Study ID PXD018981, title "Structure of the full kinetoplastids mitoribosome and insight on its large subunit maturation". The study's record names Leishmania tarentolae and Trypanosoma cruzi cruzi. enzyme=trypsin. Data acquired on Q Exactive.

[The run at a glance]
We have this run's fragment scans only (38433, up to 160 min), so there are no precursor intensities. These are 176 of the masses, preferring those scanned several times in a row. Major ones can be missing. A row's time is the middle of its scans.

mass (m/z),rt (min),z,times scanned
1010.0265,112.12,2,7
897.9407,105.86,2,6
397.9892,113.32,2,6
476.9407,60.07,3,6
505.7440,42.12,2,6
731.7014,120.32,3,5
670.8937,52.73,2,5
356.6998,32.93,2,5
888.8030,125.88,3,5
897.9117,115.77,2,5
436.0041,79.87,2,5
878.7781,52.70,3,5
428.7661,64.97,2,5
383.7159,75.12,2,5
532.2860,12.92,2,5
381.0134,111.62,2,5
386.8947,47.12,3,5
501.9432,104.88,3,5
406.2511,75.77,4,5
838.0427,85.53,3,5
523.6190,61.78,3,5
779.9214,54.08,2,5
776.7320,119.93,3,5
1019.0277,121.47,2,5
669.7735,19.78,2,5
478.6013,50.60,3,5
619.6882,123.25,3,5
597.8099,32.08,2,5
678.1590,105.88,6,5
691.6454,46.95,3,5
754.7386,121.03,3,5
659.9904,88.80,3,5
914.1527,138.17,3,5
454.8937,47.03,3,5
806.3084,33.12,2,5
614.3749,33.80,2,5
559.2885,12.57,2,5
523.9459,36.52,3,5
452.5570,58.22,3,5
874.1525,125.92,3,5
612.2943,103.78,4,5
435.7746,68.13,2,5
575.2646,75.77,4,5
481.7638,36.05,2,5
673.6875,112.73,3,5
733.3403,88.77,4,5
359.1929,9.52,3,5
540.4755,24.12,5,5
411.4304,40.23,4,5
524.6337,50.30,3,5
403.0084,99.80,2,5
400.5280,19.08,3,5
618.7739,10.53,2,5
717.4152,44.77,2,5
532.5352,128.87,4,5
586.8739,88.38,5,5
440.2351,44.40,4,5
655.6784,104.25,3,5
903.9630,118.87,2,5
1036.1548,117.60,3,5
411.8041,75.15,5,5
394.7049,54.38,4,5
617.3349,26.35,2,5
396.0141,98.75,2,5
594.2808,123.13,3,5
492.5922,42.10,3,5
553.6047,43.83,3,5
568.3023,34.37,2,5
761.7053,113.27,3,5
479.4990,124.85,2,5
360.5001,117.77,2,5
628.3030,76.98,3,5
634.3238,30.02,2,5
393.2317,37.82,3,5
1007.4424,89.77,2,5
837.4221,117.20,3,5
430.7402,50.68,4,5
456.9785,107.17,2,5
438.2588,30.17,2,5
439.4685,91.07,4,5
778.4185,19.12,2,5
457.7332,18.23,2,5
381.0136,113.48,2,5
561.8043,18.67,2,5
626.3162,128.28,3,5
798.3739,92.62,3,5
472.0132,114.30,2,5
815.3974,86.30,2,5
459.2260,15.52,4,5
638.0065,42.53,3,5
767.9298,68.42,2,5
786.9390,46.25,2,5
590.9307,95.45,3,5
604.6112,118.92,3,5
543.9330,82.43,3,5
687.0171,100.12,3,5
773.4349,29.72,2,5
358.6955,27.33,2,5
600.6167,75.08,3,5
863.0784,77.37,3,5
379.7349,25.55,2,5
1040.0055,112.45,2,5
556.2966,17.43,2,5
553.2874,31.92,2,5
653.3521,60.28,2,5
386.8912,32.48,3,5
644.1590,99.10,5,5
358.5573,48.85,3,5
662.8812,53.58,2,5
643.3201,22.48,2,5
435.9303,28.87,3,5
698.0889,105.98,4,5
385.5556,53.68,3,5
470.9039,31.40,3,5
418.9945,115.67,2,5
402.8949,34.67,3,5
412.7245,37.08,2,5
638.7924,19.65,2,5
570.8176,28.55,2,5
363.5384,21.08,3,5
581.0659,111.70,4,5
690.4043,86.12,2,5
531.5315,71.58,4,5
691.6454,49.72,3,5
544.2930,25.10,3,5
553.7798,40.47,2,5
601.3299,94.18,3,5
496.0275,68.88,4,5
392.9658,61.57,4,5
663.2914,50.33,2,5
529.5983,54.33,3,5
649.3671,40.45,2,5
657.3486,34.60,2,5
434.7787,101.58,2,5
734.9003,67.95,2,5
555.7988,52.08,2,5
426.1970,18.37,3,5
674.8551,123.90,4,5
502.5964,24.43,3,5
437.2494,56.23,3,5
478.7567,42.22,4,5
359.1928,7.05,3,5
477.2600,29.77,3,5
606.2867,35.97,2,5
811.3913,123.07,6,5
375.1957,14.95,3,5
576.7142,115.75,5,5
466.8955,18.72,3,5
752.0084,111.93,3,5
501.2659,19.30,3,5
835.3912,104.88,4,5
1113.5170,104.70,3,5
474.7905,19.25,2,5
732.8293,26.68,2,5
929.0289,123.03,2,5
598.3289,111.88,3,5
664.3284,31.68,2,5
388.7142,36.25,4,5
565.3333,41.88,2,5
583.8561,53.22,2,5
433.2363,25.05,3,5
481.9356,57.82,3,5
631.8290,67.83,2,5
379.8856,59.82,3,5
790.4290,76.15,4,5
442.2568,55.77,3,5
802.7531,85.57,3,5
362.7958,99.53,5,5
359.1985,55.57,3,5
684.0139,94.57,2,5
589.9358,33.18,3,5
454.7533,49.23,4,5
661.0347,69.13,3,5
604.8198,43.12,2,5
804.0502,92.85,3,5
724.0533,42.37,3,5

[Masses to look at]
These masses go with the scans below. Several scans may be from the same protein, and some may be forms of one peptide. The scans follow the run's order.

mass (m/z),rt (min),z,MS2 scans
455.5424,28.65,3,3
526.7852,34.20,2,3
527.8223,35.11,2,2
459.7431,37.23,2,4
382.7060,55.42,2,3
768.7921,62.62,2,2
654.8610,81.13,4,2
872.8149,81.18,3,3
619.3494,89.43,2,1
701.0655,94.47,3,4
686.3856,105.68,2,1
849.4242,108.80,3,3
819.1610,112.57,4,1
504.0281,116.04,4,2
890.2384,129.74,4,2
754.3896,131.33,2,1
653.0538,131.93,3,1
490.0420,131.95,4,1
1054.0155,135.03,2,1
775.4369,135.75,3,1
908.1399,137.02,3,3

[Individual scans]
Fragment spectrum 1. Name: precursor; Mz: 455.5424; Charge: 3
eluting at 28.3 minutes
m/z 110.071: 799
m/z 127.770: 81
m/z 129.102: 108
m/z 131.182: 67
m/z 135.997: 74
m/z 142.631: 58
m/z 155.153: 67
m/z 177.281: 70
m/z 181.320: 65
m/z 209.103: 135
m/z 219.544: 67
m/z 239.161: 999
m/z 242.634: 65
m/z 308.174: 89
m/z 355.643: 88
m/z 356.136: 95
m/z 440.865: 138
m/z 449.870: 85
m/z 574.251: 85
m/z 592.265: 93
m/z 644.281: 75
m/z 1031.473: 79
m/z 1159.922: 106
Fragment ions: nothing assigned
Candidate sequences: no reliable match

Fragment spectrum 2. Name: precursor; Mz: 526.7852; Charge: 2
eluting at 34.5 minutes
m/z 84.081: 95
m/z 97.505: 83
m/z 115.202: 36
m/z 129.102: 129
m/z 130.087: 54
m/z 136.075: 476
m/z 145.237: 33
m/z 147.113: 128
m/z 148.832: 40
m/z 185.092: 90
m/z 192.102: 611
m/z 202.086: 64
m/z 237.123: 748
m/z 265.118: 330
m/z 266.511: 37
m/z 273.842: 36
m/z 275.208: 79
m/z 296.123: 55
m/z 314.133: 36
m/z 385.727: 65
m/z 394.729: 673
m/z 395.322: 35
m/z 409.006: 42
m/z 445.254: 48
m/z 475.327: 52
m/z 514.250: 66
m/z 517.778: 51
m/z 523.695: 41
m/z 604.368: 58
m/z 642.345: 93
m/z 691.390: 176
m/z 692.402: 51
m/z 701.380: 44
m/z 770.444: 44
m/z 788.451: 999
Fragment ions: nothing assigned
Candidate sequences: no peptide assigned

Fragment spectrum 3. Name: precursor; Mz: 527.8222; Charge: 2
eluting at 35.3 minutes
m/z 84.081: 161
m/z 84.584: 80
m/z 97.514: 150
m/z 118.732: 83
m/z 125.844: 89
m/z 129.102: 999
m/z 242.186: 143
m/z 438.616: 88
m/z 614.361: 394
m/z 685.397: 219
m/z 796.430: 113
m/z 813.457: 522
Fragment ions: 813.457 [y7], 242.186 [b2 +KL], 796.430 [y7-NH3], 84.081 [imm K-NH3]
Candidate sequences: {"KLATQLPQR": "toss-up"}
Protein: Putative SLACS retrotransposable element (C3747_618g9, A0A2V2UT89, Trypanosoma cruzi), if the peptide is right

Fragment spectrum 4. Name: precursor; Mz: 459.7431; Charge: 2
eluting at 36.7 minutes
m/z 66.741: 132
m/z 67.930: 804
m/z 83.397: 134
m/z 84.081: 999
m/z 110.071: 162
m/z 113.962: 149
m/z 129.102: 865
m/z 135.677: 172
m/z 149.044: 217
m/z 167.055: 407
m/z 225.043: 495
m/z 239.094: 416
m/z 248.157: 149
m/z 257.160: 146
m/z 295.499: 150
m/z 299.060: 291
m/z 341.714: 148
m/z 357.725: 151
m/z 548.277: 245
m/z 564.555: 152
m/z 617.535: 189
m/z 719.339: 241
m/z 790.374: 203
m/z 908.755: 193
Fragment ions: 548.277 [y4], 719.339 [y6 +GN], 790.374 [y7 +A], 257.160 [b3 +KAG], 84.081 [imm K-NH3]
Candidate sequences: {"KAGNPFER": "very likely"}
Protein: Putative kinteoplast poly(A) polymerase complex 1 subunit (C3747_135g27, A0A2V2W9L8, Trypanosoma cruzi)

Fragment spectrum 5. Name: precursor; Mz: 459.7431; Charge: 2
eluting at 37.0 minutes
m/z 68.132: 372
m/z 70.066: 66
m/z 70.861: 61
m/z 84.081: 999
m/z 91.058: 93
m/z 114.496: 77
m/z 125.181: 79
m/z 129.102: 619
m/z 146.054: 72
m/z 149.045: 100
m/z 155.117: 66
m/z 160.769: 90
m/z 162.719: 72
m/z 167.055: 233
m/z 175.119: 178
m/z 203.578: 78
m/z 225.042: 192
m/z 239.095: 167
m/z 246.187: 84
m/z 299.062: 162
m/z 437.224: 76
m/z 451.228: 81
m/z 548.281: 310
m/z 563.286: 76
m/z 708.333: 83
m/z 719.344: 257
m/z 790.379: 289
The same precursor as scan 4 and at about the same time. Shared peaks include that scan's y4, y6 and y7.
Fragment ions: 175.119 [y1 +R], 451.228 [y3 +FE], 548.281 [y4 +P], 719.344 [y6 +GN], 790.379 [y7 +A], 70.066 [imm P], 84.081 [imm K-NH3]
Candidate sequences: {"KAGNPFER": "near certain"}
Protein: Putative kinteoplast poly(A) polymerase complex 1 subunit (C3747_135g27, A0A2V2W9L8, Trypanosoma cruzi)

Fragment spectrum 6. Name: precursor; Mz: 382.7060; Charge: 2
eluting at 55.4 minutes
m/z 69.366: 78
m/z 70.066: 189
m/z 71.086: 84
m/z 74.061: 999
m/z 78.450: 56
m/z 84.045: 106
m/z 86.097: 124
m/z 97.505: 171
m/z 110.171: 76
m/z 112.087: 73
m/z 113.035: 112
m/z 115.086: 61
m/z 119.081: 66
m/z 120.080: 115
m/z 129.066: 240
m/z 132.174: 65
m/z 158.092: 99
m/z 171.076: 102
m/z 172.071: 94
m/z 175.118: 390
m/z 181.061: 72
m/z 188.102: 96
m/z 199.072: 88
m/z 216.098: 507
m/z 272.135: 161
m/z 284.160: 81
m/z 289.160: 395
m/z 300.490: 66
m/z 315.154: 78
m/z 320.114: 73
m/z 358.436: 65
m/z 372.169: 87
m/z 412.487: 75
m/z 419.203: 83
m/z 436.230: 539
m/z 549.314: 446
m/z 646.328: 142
Fragment ions: nothing assigned
Candidate sequences: unidentified

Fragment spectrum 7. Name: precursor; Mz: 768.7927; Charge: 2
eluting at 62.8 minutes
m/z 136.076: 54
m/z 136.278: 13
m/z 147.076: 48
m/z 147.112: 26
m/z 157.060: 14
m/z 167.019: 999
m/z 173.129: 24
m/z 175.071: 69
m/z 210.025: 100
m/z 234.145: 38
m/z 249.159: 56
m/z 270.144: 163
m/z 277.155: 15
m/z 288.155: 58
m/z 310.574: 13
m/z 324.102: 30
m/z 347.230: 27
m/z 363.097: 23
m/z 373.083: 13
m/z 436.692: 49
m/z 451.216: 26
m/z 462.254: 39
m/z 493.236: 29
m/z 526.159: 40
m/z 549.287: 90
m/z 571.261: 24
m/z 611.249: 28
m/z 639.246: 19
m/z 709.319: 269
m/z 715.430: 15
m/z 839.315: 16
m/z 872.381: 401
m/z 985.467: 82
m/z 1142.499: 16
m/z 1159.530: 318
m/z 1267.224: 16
Fragment ions: nothing assigned
Candidate sequences: unidentified

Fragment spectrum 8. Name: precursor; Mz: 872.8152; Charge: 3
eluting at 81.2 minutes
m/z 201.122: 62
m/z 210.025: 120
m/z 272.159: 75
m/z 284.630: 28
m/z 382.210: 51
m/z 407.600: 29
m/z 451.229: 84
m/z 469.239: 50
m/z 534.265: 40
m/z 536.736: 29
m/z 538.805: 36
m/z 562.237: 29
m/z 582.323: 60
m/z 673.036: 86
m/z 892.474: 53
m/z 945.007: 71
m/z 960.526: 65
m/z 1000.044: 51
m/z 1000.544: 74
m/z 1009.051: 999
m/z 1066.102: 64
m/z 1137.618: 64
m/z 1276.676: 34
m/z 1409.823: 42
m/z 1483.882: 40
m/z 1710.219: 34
Fragment ions: 534.265 [y4], 960.526 [y18^2+], 1009.051 [y19^2+ +P], 1137.618 [y22^2+ +GSL], 201.122 [b2 +SI], 272.159 [b3 +A], 1000.044 [y19-H2O^2+], 1000.544 [y19-NH3^2+], 382.210 [b5-H2O], 469.239 [b6-H2O], 582.323 [b7-H2O]
Candidate sequences: {"SIAAGSLPPEANVAAVRPVPGKHYSK": "very likely"}
Protein: Uncharacterized protein (C3747_31g204, A0A2V2X3S7, Trypanosoma cruzi)

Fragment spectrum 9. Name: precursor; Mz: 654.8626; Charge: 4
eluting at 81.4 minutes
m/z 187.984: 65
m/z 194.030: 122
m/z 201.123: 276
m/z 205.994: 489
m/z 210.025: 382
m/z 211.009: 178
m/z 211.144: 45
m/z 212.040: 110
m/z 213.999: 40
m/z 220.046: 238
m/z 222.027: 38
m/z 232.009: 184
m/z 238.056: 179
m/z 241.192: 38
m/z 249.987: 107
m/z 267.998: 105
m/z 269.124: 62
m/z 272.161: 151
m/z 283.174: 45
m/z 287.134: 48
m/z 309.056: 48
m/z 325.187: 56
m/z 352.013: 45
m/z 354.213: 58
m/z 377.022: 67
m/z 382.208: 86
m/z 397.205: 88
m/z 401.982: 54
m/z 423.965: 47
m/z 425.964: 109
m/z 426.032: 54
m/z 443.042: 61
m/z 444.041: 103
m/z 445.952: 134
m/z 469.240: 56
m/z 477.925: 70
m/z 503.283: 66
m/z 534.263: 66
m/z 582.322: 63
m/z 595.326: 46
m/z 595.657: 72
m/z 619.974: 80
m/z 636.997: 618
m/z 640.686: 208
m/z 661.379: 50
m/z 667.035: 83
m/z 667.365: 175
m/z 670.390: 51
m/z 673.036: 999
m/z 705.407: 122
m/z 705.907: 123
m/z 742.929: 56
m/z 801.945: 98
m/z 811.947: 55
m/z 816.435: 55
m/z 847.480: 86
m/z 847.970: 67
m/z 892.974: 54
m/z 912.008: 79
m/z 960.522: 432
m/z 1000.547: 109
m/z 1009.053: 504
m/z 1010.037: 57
The same neutral mass as scan 8, at another charge and at about the same time. Recurring here: that scan's b2, b3, y4, y18^2+ and y19^2+.
Fragment ions: 397.205 [y3 +YSK], 534.263 [y4 +H], 816.435 [y7 +PGK], 705.407 [y13^2+], 811.947 [y15^2+ +NV], 847.480 [y16^2+ +A], 912.008 [y17^2+ +E], 960.522 [y18^2+ +P], 640.686 [y18^3+], 1009.053 [y19^2+ +P], 673.036 [y19^3+], 201.123 [b2 +SI], 272.161 [b3 +A], 661.379 [y12-NH3^2+], 1000.547 [y19-NH3^2+], 325.187 [b4-H2O], 382.208 [b5-H2O], 469.240 [b6-H2O], 582.322 [b7-H2O], 211.144 [int LP], 283.174 [int PGK], 287.134 [int AAGS], 705.907 [y13^2+ isotope]
Candidate sequences: {"SIAAGSLPPEANVAAVRPVPGKHYSK": "very likely"}
Protein: Uncharacterized protein (C3747_31g204, A0A2V2X3S7, Trypanosoma cruzi)

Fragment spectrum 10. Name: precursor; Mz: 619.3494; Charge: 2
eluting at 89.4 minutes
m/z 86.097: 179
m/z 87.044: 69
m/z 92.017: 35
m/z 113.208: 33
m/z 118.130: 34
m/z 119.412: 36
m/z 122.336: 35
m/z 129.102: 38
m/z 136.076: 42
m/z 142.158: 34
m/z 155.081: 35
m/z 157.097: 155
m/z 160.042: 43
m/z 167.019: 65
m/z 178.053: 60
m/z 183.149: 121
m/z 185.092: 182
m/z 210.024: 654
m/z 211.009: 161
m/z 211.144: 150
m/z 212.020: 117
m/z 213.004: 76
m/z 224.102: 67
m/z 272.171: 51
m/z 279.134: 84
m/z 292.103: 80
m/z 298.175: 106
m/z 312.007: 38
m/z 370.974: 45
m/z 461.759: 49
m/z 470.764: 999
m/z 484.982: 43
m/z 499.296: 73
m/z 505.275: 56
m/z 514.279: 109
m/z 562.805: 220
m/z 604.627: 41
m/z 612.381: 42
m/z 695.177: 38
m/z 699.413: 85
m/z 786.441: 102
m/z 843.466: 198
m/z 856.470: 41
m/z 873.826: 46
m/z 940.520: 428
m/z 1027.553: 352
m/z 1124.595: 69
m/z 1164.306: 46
Fragment ions: 272.171 [y2 +PR], 499.296 [y4 +LN], 612.381 [y5 +L], 699.413 [y6 +S], 786.441 [y7 +S], 843.466 [y8 +G], 940.520 [y9 +P], 470.764 [y9^2+], 1027.553 [y10 +S], 514.279 [y10^2+], 1124.595 [y11 +P], 562.805 [y11^2+], 211.144 [b2 +IP], 298.175 [b3 +S], 461.759 [y9-H2O^2+], 505.275 [y10-H2O^2+], 183.149 [a2], 155.081 [int PG], 157.097 [int PS-CO], 185.092 [int PS], 86.097 [imm L/I]
Candidate sequences: {"IPSPGSSLLNPR": "near certain"}
Protein: Putative kinteoplast poly(A) polymerase complex 1 subunit (C3747_135g27, A0A2V2W9L8, Trypanosoma cruzi)

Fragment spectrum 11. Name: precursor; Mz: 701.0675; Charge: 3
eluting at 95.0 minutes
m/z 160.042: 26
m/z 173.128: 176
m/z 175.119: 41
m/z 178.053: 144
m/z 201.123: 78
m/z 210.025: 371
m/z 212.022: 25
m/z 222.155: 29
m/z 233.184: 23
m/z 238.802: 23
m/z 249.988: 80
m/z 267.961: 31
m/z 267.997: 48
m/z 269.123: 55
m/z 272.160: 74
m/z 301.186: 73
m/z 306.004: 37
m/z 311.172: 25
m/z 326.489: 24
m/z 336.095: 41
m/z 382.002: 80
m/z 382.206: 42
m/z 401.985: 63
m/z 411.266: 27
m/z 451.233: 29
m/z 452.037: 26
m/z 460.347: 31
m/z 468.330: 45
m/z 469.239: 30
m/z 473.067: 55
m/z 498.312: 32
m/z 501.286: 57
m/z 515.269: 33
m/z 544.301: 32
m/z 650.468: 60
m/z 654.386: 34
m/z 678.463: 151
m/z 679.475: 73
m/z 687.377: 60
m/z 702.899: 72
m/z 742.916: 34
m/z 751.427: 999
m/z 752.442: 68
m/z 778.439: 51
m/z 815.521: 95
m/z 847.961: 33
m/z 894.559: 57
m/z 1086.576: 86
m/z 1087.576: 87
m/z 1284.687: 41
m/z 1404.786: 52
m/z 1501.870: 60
Relative to scan 9, this peptide measures about 515.24 Da lighter. Shared peaks include scan 9's b2 and b3. Moved by the same mass, divided by the ion's charge: that scan's y7 to 301.186 (y3 here), y17^2+ to 654.386 (y13^2+ here), y18^2+ to 702.899 (y14^2+ here), y19^2+ to 751.427 (y15^2+ here).
Fragment ions: 301.186 [y3 +PGK], 894.559 [y9], 654.386 [y13^2+], 1404.786 [y14 +P], 702.899 [y14^2+], 1501.870 [y15 +P], 751.427 [y15^2+], 201.123 [b2 +SI], 272.160 [b3 +A], 742.916 [y15-NH3^2+], 382.206 [b5-H2O], 469.239 [b6-H2O], 173.128 [a2]
Candidate sequences: {"SIAAGSLPPEANVAAVRPVPGK": "very likely"}
Protein: Uncharacterized protein (C3747_31g204, A0A2V2X3S7, Trypanosoma cruzi)
Looks chimeric with: RVIVPIHPTPNYPAHFIK, 3+, precursor 700.40. Ions: 468.330 [b4], 678.463 [b6], 815.521 [b7], 1086.576 [y9]

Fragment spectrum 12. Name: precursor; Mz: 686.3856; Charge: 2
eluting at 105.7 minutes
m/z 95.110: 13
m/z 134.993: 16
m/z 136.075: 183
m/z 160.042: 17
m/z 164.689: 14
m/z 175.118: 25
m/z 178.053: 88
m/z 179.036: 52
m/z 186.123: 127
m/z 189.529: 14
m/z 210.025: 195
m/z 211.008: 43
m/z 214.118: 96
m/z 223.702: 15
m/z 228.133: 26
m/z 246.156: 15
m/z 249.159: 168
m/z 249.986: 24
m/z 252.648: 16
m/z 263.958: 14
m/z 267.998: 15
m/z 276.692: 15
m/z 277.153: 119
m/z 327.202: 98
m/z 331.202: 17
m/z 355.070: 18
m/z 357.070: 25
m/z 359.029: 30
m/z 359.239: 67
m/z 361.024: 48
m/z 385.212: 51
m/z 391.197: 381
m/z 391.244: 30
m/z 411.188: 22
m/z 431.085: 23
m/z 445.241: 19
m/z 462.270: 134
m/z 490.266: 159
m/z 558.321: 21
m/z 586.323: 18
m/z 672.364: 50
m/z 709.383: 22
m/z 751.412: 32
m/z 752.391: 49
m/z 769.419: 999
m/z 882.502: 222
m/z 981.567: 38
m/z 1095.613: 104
Fragment ions: 175.118 [y1 +R], 246.156 [y2 +A], 359.239 [y3 +I], 672.364 [y6 +PTD], 769.419 [y7 +P], 385.212 [y7^2+], 882.502 [y8 +I], 981.567 [y9 +V], 1095.613 [y10 +N], 277.153 [b2 +YI], 391.197 [b3 +N], 490.266 [b4 +V], 751.412 [y7-H2O], 752.391 [y7-NH3], 586.323 [b5-NH3], 249.159 [a2], 462.270 [a4], 186.123 [int NV-CO], 214.118 [int NV], 228.133 [int IN], 327.202 [int INV], 411.188 [int PPTD], 136.075 [imm Y]
Candidate sequences: {"YINVIPPTDIAR": "near certain"}
Protein: Uncharacterized protein (C3747_31g204, A0A2V2X3S7, Trypanosoma cruzi)

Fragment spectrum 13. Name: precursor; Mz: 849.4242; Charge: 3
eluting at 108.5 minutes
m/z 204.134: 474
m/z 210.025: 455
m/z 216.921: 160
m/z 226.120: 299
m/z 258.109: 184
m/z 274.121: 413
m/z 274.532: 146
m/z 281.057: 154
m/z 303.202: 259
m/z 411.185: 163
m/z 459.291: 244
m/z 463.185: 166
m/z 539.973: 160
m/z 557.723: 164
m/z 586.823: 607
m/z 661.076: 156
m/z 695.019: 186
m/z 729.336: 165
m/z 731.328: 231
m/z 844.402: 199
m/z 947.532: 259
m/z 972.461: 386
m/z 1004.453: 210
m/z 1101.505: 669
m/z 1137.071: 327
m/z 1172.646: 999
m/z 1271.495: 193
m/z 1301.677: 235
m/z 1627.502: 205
Fragment ions: 204.134 [y2 +GK], 303.202 [y3 +V], 459.291 [y5 +GV], 947.532 [y9], 1172.646 [y11 +PQ], 586.823 [y11^2+], 1301.677 [y12 +E], 1137.071 [y22^2+], 274.121 [b2 +LC(+57.02)], 729.336 [b7], 226.120 [int PQ], 258.109 [int QE]
Candidate sequences: {"LC(+57.02)PPSSSSSTLQEPQFQNVGVVGK": "very likely"}
Protein: Uncharacterized protein (C3747_31g204, A0A2V2X3S7, Trypanosoma cruzi)

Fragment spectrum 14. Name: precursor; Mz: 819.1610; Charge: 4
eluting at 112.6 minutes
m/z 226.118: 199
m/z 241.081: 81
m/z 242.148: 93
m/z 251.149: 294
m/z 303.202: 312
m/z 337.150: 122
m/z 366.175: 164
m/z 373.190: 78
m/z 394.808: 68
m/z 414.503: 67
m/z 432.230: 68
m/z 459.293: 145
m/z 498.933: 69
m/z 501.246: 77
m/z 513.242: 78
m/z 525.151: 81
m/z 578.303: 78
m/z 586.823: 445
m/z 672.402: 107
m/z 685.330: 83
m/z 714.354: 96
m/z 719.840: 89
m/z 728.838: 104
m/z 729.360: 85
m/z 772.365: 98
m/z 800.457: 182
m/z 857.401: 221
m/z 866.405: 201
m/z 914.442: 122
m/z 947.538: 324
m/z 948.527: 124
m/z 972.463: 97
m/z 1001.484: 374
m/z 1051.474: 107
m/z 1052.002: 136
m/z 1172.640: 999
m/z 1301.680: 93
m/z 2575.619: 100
Relative to scan 13, the neutral mass is about 727.36 Da heavier. Recurring here: scan 13's y3, y5, y11, y11^2+ and y12. Shifted by that mass: that scan's b2 to 1001.484 (b8 here).
Fragment ions: 303.202 [y3 +VGK], 459.293 [y5 +GV], 672.402 [y7 +NV], 800.457 [y8 +Q], 1172.640 [y11 +PQF], 586.823 [y11^2+], 1301.680 [y12 +E], 251.149 [b2 +LH], 366.175 [b3 +D], 513.242 [b4 +F], 1001.484 [b8], 501.246 [b8^2+], 685.330 [b12^2+], 772.365 [b14^2+ +SS], 866.405 [b16^2+ +ST], 719.840 [b13-H2O^2+], 857.401 [b16-H2O^2+], 226.118 [int PQ], 242.148 [int LQ], 714.354 [int PQFQNV]
Candidate sequences: {"LHDFSKLC(+57.02)PPSSSSSTLQEPQFQNVGVVGK": "near certain"}
Protein: Uncharacterized protein (C3747_31g204, A0A2V2X3S7, Trypanosoma cruzi)

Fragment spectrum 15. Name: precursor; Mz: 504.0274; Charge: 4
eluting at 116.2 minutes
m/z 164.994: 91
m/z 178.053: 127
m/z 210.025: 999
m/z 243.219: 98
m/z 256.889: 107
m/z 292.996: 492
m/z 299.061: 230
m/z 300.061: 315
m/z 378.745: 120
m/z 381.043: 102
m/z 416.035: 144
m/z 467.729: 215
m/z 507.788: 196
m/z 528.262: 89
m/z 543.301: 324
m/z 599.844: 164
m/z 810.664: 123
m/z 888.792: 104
Fragment ions: 378.745 [y6^2+], 507.788 [y8^2+ +EE], 543.301 [y9^2+ +A], 599.844 [y10^2+ +L]
Candidate sequences: {"SLRGGEQSLAEELRALQR": "toss-up"}
Protein: Putative kinteoplast poly(A) polymerase complex 1 subunit (C3747_135g27, A0A2V2W9L8, Trypanosoma cruzi), if the peptide is right

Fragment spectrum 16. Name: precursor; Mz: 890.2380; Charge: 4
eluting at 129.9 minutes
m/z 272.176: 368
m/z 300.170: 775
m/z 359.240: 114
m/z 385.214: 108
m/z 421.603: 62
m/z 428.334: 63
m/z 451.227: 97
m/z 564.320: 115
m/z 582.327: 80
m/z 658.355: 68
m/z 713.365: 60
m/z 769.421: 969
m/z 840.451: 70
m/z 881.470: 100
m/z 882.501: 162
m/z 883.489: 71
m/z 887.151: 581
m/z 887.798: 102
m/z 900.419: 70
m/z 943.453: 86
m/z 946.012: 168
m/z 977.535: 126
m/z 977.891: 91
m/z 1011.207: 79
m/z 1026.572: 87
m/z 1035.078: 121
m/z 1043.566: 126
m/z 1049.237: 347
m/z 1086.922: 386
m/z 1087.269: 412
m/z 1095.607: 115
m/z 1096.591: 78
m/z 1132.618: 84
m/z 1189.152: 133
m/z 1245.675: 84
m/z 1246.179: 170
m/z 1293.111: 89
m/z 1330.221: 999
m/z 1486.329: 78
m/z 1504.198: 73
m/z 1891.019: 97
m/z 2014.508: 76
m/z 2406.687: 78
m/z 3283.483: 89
Compared with scan 12, this peptide measures about 2186.17 Da heavier. Recurring here: scan 12's y3, y7, y7^2+, y8 and y10.
Fragment ions: 359.240 [y3 +IAR], 769.421 [y7], 385.214 [y7^2+], 882.501 [y8 +I], 1095.607 [y10 +NV], 582.327 [y16^3+], 1035.078 [y19^2+ +ARP], 1246.179 [y23^2+], 1330.221 [y25^2+ +PA], 887.151 [y25^3+], 977.535 [y28^3+ +ASI], 1011.207 [y29^3+ +T], 1049.237 [y31^3+ +GG], 1086.922 [y32^3+ +L], 300.170 [b2 +IW], 1026.572 [y19-NH3^2+], 272.176 [a2]
Candidate sequences: {"IWLGGTASIPALGHDARPSTGKYINVIPPTDIAR": "very likely"}
Protein: Uncharacterized protein (C3747_31g204, A0A2V2X3S7, Trypanosoma cruzi)

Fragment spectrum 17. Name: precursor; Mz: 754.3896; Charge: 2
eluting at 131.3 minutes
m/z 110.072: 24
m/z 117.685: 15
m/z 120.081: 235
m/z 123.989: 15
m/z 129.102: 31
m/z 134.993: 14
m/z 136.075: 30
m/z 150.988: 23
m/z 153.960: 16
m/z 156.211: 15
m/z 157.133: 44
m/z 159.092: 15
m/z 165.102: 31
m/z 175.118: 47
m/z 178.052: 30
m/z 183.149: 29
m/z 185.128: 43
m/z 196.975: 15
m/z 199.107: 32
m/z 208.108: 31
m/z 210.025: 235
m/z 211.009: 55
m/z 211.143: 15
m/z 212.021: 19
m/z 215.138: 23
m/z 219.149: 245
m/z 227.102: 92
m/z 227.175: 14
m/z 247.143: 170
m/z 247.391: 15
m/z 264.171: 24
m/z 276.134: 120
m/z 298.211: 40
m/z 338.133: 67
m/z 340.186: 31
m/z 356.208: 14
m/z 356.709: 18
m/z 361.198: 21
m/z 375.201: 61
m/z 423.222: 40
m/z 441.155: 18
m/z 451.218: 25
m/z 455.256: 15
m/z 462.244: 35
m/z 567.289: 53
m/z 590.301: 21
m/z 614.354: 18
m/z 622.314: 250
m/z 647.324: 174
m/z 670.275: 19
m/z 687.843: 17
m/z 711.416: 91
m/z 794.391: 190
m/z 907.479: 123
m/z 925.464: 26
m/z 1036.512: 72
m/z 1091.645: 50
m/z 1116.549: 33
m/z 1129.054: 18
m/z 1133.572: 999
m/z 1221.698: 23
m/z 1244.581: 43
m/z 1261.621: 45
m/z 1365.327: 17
Fragment ions: 175.118 [y1 +R], 361.198 [y2 +W], 462.244 [y3 +T], 590.301 [y4 +Q], 647.324 [y5 +G], 794.391 [y6 +F], 907.479 [y7 +L], 1036.512 [y8 +E], 1133.572 [y9 +P], 567.289 [y9^2+], 1261.621 [y10 +Q], 247.143 [b2 +VF], 375.201 [b3 +Q], 1116.549 [y9-NH3], 622.314 [y10-H2O^2+], 219.149 [a2], 199.107 [int PE-CO], 227.102 [int PE], 276.134 [int FQ], 340.186 [int PEL], 120.081 [imm F], 159.092 [imm W]
Candidate sequences: {"VFQPELFGQTWR": "near certain"}
Protein: Putative kinteoplast poly(A) polymerase complex 1 subunit (C3747_135g27, A0A2V2W9L8, Trypanosoma cruzi)

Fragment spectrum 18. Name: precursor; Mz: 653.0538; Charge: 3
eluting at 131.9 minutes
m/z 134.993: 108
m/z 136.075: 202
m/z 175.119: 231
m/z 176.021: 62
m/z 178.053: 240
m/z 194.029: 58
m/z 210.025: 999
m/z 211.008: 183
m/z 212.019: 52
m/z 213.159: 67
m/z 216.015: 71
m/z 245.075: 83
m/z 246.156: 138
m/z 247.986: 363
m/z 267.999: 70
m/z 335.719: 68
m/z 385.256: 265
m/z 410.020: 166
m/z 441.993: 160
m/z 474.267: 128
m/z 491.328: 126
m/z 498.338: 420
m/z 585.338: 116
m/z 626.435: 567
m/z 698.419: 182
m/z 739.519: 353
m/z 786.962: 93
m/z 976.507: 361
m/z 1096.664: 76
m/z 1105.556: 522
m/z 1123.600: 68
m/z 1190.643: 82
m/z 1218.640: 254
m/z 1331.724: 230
Fragment ions: 175.119 [y1 +R], 385.256 [y3 +PL], 498.338 [y4 +L], 626.435 [y5 +K], 739.519 [y6 +L], 491.328 [y8^2+ +EL], 1096.664 [y9 +D], 213.159 [b2 +VL], 585.338 [b5 +RSE], 698.419 [b6 +I], 976.507 [b8 +YD], 1105.556 [b9 +E], 1218.640 [b10 +L], 1331.724 [b11 +L], 786.962 [b13^2+ +KL], 1190.643 [a10], 245.075 [int DE], 136.075 [imm Y]
Candidate sequences: {"VLRSEIYDELLKLPLR": "near certain"}
Protein: Uncharacterized protein (C3747_31g204, A0A2V2X3S7, Trypanosoma cruzi)

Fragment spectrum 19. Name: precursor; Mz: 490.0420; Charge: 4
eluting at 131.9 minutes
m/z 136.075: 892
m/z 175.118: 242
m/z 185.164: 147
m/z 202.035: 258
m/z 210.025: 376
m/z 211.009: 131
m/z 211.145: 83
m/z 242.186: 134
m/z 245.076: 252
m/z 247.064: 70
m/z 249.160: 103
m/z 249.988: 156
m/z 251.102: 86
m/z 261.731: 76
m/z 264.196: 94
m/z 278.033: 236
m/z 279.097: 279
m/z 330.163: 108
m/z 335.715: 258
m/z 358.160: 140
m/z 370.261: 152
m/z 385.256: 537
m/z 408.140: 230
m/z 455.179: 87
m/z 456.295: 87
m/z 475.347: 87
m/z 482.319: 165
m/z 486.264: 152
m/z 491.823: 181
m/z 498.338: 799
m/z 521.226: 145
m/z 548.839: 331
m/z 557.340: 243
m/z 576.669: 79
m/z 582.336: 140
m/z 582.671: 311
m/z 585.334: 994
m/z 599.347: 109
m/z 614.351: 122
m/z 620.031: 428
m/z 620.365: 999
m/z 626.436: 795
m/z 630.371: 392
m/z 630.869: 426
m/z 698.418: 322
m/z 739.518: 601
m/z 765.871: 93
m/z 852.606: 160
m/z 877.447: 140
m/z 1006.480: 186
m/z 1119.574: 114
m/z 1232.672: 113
The same neutral mass as scan 18, at another charge and at about the same time. The peaks in common include scan 18's b5, b6, y1, y3, y4, y5 and y6.
Fragment ions: 175.118 [y1 +R], 385.256 [y3 +PL], 498.338 [y4 +L], 626.436 [y5 +K], 739.518 [y6 +L], 370.261 [y6^2+], 852.606 [y7 +L], 548.839 [y9^2+ +DE], 630.371 [y10^2+ +Y], 582.336 [y14^3+], 620.031 [y15^3+ +L], 456.295 [b4], 585.334 [b5 +E], 698.418 [b6 +I], 482.319 [y8-H2O^2+], 185.164 [a2], 557.340 [a5], 211.145 [int LP], 242.186 [int LK], 245.076 [int DE], 251.102 [int YD-CO], 279.097 [int YD], 330.163 [int SEI], 358.160 [int DEL], 408.140 [int YDE], 486.264 [int LRSE], 521.226 [int EIYD], 136.075 [imm Y], 630.869 [y10^2+ isotope]
Candidate sequences: {"VLRSEIYDELLKLPLR": "near certain"}
Protein: Uncharacterized protein (C3747_31g204, A0A2V2X3S7, Trypanosoma cruzi)

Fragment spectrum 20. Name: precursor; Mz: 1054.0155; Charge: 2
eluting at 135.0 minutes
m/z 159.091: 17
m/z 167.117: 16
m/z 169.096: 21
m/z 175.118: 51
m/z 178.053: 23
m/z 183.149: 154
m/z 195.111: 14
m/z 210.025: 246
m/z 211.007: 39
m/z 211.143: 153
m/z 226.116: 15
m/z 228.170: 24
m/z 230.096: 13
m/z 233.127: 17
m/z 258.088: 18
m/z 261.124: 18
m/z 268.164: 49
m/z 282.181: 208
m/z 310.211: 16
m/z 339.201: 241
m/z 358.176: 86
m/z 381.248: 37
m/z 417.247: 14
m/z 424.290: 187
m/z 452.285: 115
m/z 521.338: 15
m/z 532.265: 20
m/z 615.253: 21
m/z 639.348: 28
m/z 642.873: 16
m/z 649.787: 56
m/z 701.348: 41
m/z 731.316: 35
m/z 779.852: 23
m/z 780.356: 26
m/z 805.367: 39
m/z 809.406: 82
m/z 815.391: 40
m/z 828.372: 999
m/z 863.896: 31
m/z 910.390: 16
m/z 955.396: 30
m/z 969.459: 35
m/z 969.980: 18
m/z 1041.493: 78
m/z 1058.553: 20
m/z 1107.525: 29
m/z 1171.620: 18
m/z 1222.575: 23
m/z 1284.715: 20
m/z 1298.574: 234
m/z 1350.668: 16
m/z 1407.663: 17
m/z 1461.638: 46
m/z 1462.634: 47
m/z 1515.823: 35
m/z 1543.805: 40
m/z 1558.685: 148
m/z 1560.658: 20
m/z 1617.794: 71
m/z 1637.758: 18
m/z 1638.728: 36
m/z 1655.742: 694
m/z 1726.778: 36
Fragment ions: 175.118 [y1 +R], 701.348 [y5], 815.391 [y6 +N], 1041.493 [y8 +PE], 1298.574 [y10 +PC(+57.02)], 649.787 [y10^2+], 1461.638 [y11 +Y], 731.316 [y11^2+], 1558.685 [y12 +P], 779.852 [y12^2+], 1655.742 [y13 +P], 828.372 [y13^2+], 1726.778 [y14 +A], 863.896 [y14^2+], 268.164 [b3 +GIP], 381.248 [b4 +L], 452.285 [b5 +A], 1638.728 [y13-NH3], 424.290 [a5], 167.117 [int PP-CO], 169.096 [int AP], 183.149 [int IP-CO], 195.111 [int PP], 211.143 [int IP], 230.096 [int PC(+57.02)-CO], 233.127 [int PY-CO], 258.088 [int PC(+57.02)], 261.124 [int PY], 282.181 [int PLA], 358.176 [int PPY], 639.348 [int PLAPPY], 159.091 [imm W], 780.356 [y12^2+ isotope], 1462.634 [y11 isotope]
Candidate sequences: {"GIPLAPPYPC(+57.02)PENPWGWR": "near certain"}
Protein: Putative kinteoplast poly(A) polymerase complex 1 subunit (C3747_135g27, A0A2V2W9L8, Trypanosoma cruzi)

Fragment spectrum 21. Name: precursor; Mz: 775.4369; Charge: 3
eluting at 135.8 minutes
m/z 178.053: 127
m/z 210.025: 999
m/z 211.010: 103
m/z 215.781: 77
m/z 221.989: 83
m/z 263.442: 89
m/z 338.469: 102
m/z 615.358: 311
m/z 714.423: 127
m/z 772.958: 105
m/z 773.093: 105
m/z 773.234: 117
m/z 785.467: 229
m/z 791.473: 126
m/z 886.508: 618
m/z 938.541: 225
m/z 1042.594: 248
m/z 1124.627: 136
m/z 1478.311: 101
Fragment ions: 615.358 [y5], 714.423 [y6 +V], 785.467 [y7 +A], 886.508 [y8 +T], 1042.594 [y10 +GV], 791.473 [b7], 938.541 [b8 +F], 1124.627 [b9 +W]
Candidate sequences: {"VPDRPLLFWGTGVTAVQQALR": "very likely"}
Protein: Putative kinteoplast poly(A) polymerase complex 1 subunit (C3747_135g27, A0A2V2W9L8, Trypanosoma cruzi)

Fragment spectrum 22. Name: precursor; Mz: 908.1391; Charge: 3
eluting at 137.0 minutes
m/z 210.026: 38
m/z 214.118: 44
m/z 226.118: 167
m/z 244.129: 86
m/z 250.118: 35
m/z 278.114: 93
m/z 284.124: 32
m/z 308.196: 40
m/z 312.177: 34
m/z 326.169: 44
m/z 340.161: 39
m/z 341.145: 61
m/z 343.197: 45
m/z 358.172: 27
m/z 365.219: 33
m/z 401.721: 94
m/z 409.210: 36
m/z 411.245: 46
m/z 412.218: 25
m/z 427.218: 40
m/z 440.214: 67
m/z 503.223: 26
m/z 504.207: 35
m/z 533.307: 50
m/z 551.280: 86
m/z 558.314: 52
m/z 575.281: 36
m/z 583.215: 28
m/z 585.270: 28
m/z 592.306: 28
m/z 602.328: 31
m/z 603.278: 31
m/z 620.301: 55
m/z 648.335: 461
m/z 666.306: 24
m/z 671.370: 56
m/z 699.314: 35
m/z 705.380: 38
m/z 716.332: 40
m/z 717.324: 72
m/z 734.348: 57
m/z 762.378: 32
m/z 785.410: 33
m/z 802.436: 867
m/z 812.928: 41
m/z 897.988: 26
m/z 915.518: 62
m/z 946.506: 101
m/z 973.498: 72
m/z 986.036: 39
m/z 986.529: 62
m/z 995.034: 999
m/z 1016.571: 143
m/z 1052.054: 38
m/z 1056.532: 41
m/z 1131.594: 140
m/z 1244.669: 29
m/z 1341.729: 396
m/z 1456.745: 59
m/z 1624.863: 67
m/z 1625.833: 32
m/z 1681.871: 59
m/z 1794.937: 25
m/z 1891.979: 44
Fragment ions: 312.177 [y2 +HR], 411.245 [y3 +V], 558.314 [y4 +F], 705.380 [y5 +F], 802.436 [y6 +P], 401.721 [y6^2+], 915.518 [y7 +I], 1016.571 [y8 +T], 1131.594 [y9 +D], 1244.669 [y10 +L], 1341.729 [y11 +P], 671.370 [y11^2+], 1456.745 [y12 +D], 1624.863 [y14 +PA], 812.928 [y14^2+], 1681.871 [y15 +G], 1794.937 [y16 +L], 897.988 [y16^2+], 946.506 [y17^2+ +P], 995.034 [y18^2+ +P], 1052.054 [y19^2+ +N], 244.129 [b3 +GSV], 343.197 [b4 +V], 620.301 [b6 +NY], 734.348 [b7 +N], 785.410 [y6-NH3], 986.036 [y18-H2O^2+], 986.529 [y18-NH3^2+], 226.118 [b3-H2O], 440.214 [b5-NH3], 603.278 [b6-NH3], 716.332 [b7-H2O], 717.324 [b7-NH3], 592.306 [a6], 214.118 [int VN], 250.118 [int NY-CO], 278.114 [int NY], 284.124 [int PAD], 308.196 [int PPL], 326.169 [int DPL], 341.145 [int GPAD], 365.219 [int PPLG], 427.218 [int PLDT], 533.307 [int PPLGPA], 551.280 [int PLGPAD]
Candidate sequences: {"GSVVNYNPPLGPADPLDTIPFFVHR": "near certain"}
Protein: Uncharacterized protein (C3747_31g204, A0A2V2X3S7, Trypanosoma cruzi)

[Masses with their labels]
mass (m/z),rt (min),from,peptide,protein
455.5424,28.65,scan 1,not assigned,-
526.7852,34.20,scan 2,not assigned,-
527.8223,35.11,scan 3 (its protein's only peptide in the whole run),KLATQLPQR (uncertain),"Putative SLACS retrotransposable element (A0A2V2UT89), if the peptide is right (rests on one peptide)"
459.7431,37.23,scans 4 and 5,KAGNPFER,Putative kinteoplast poly(A) polymerase complex 1 subunit (A0A2V2W9L8)
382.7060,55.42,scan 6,not assigned,-
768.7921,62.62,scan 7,not assigned,-
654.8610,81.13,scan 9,SIAAGSLPPEANVAAVRPVPGKHYSK,Uncharacterized protein (A0A2V2X3S7)
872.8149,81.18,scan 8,SIAAGSLPPEANVAAVRPVPGKHYSK,Uncharacterized protein (A0A2V2X3S7)
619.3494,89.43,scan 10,IPSPGSSLLNPR,Putative kinteoplast poly(A) polymerase complex 1 subunit (A0A2V2W9L8)
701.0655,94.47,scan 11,SIAAGSLPPEANVAAVRPVPGK,Uncharacterized protein (A0A2V2X3S7)
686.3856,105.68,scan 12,YINVIPPTDIAR,Uncharacterized protein (A0A2V2X3S7)
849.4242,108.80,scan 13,LC(+57.02)PPSSSSSTLQEPQFQNVGVVGK,Uncharacterized protein (A0A2V2X3S7)
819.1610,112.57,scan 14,LHDFSKLC(+57.02)PPSSSSSTLQEPQFQNVGVVGK,Uncharacterized protein (A0A2V2X3S7)
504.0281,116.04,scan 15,SLRGGEQSLAEELRALQR (uncertain),"Putative kinteoplast poly(A) polymerase complex 1 subunit (A0A2V2W9L8), if the peptide is right"
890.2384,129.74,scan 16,IWLGGTASIPALGHDARPSTGKYINVIPPTDIAR,Uncharacterized protein (A0A2V2X3S7)
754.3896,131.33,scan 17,VFQPELFGQTWR,Putative kinteoplast poly(A) polymerase complex 1 subunit (A0A2V2W9L8)
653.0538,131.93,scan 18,VLRSEIYDELLKLPLR,Uncharacterized protein (A0A2V2X3S7)
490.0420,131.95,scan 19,VLRSEIYDELLKLPLR,Uncharacterized protein (A0A2V2X3S7)
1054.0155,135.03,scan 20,GIPLAPPYPC(+57.02)PENPWGWR,Putative kinteoplast poly(A) polymerase complex 1 subunit (A0A2V2W9L8)
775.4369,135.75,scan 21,VPDRPLLFWGTGVTAVQQALR,Putative kinteoplast poly(A) polymerase complex 1 subunit (A0A2V2W9L8)
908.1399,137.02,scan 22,GSVVNYNPPLGPADPLDTIPFFVHR,Uncharacterized protein (A0A2V2X3S7)

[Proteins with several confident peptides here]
- Scans 4, 5, 10, 17, 20 and 21: 5 peptides of Putative kinteoplast poly(A) polymerase complex 1 subunit (C3747_135g27, A0A2V2W9L8, Trypanosoma cruzi). These scans cover residues 14-25, 673-680, 684-716 and 728-745 of its 754 residues. Scan 15 may belong here too.
- Scans 8, 9, 11, 12, 13, 14, 16, 18, 19 and 22: 8 peptides of Uncharacterized protein (C3747_31g204, A0A2V2X3S7, Trypanosoma cruzi). These scans cover residues 10-69, 73-88 and 91-145 of its 223 residues.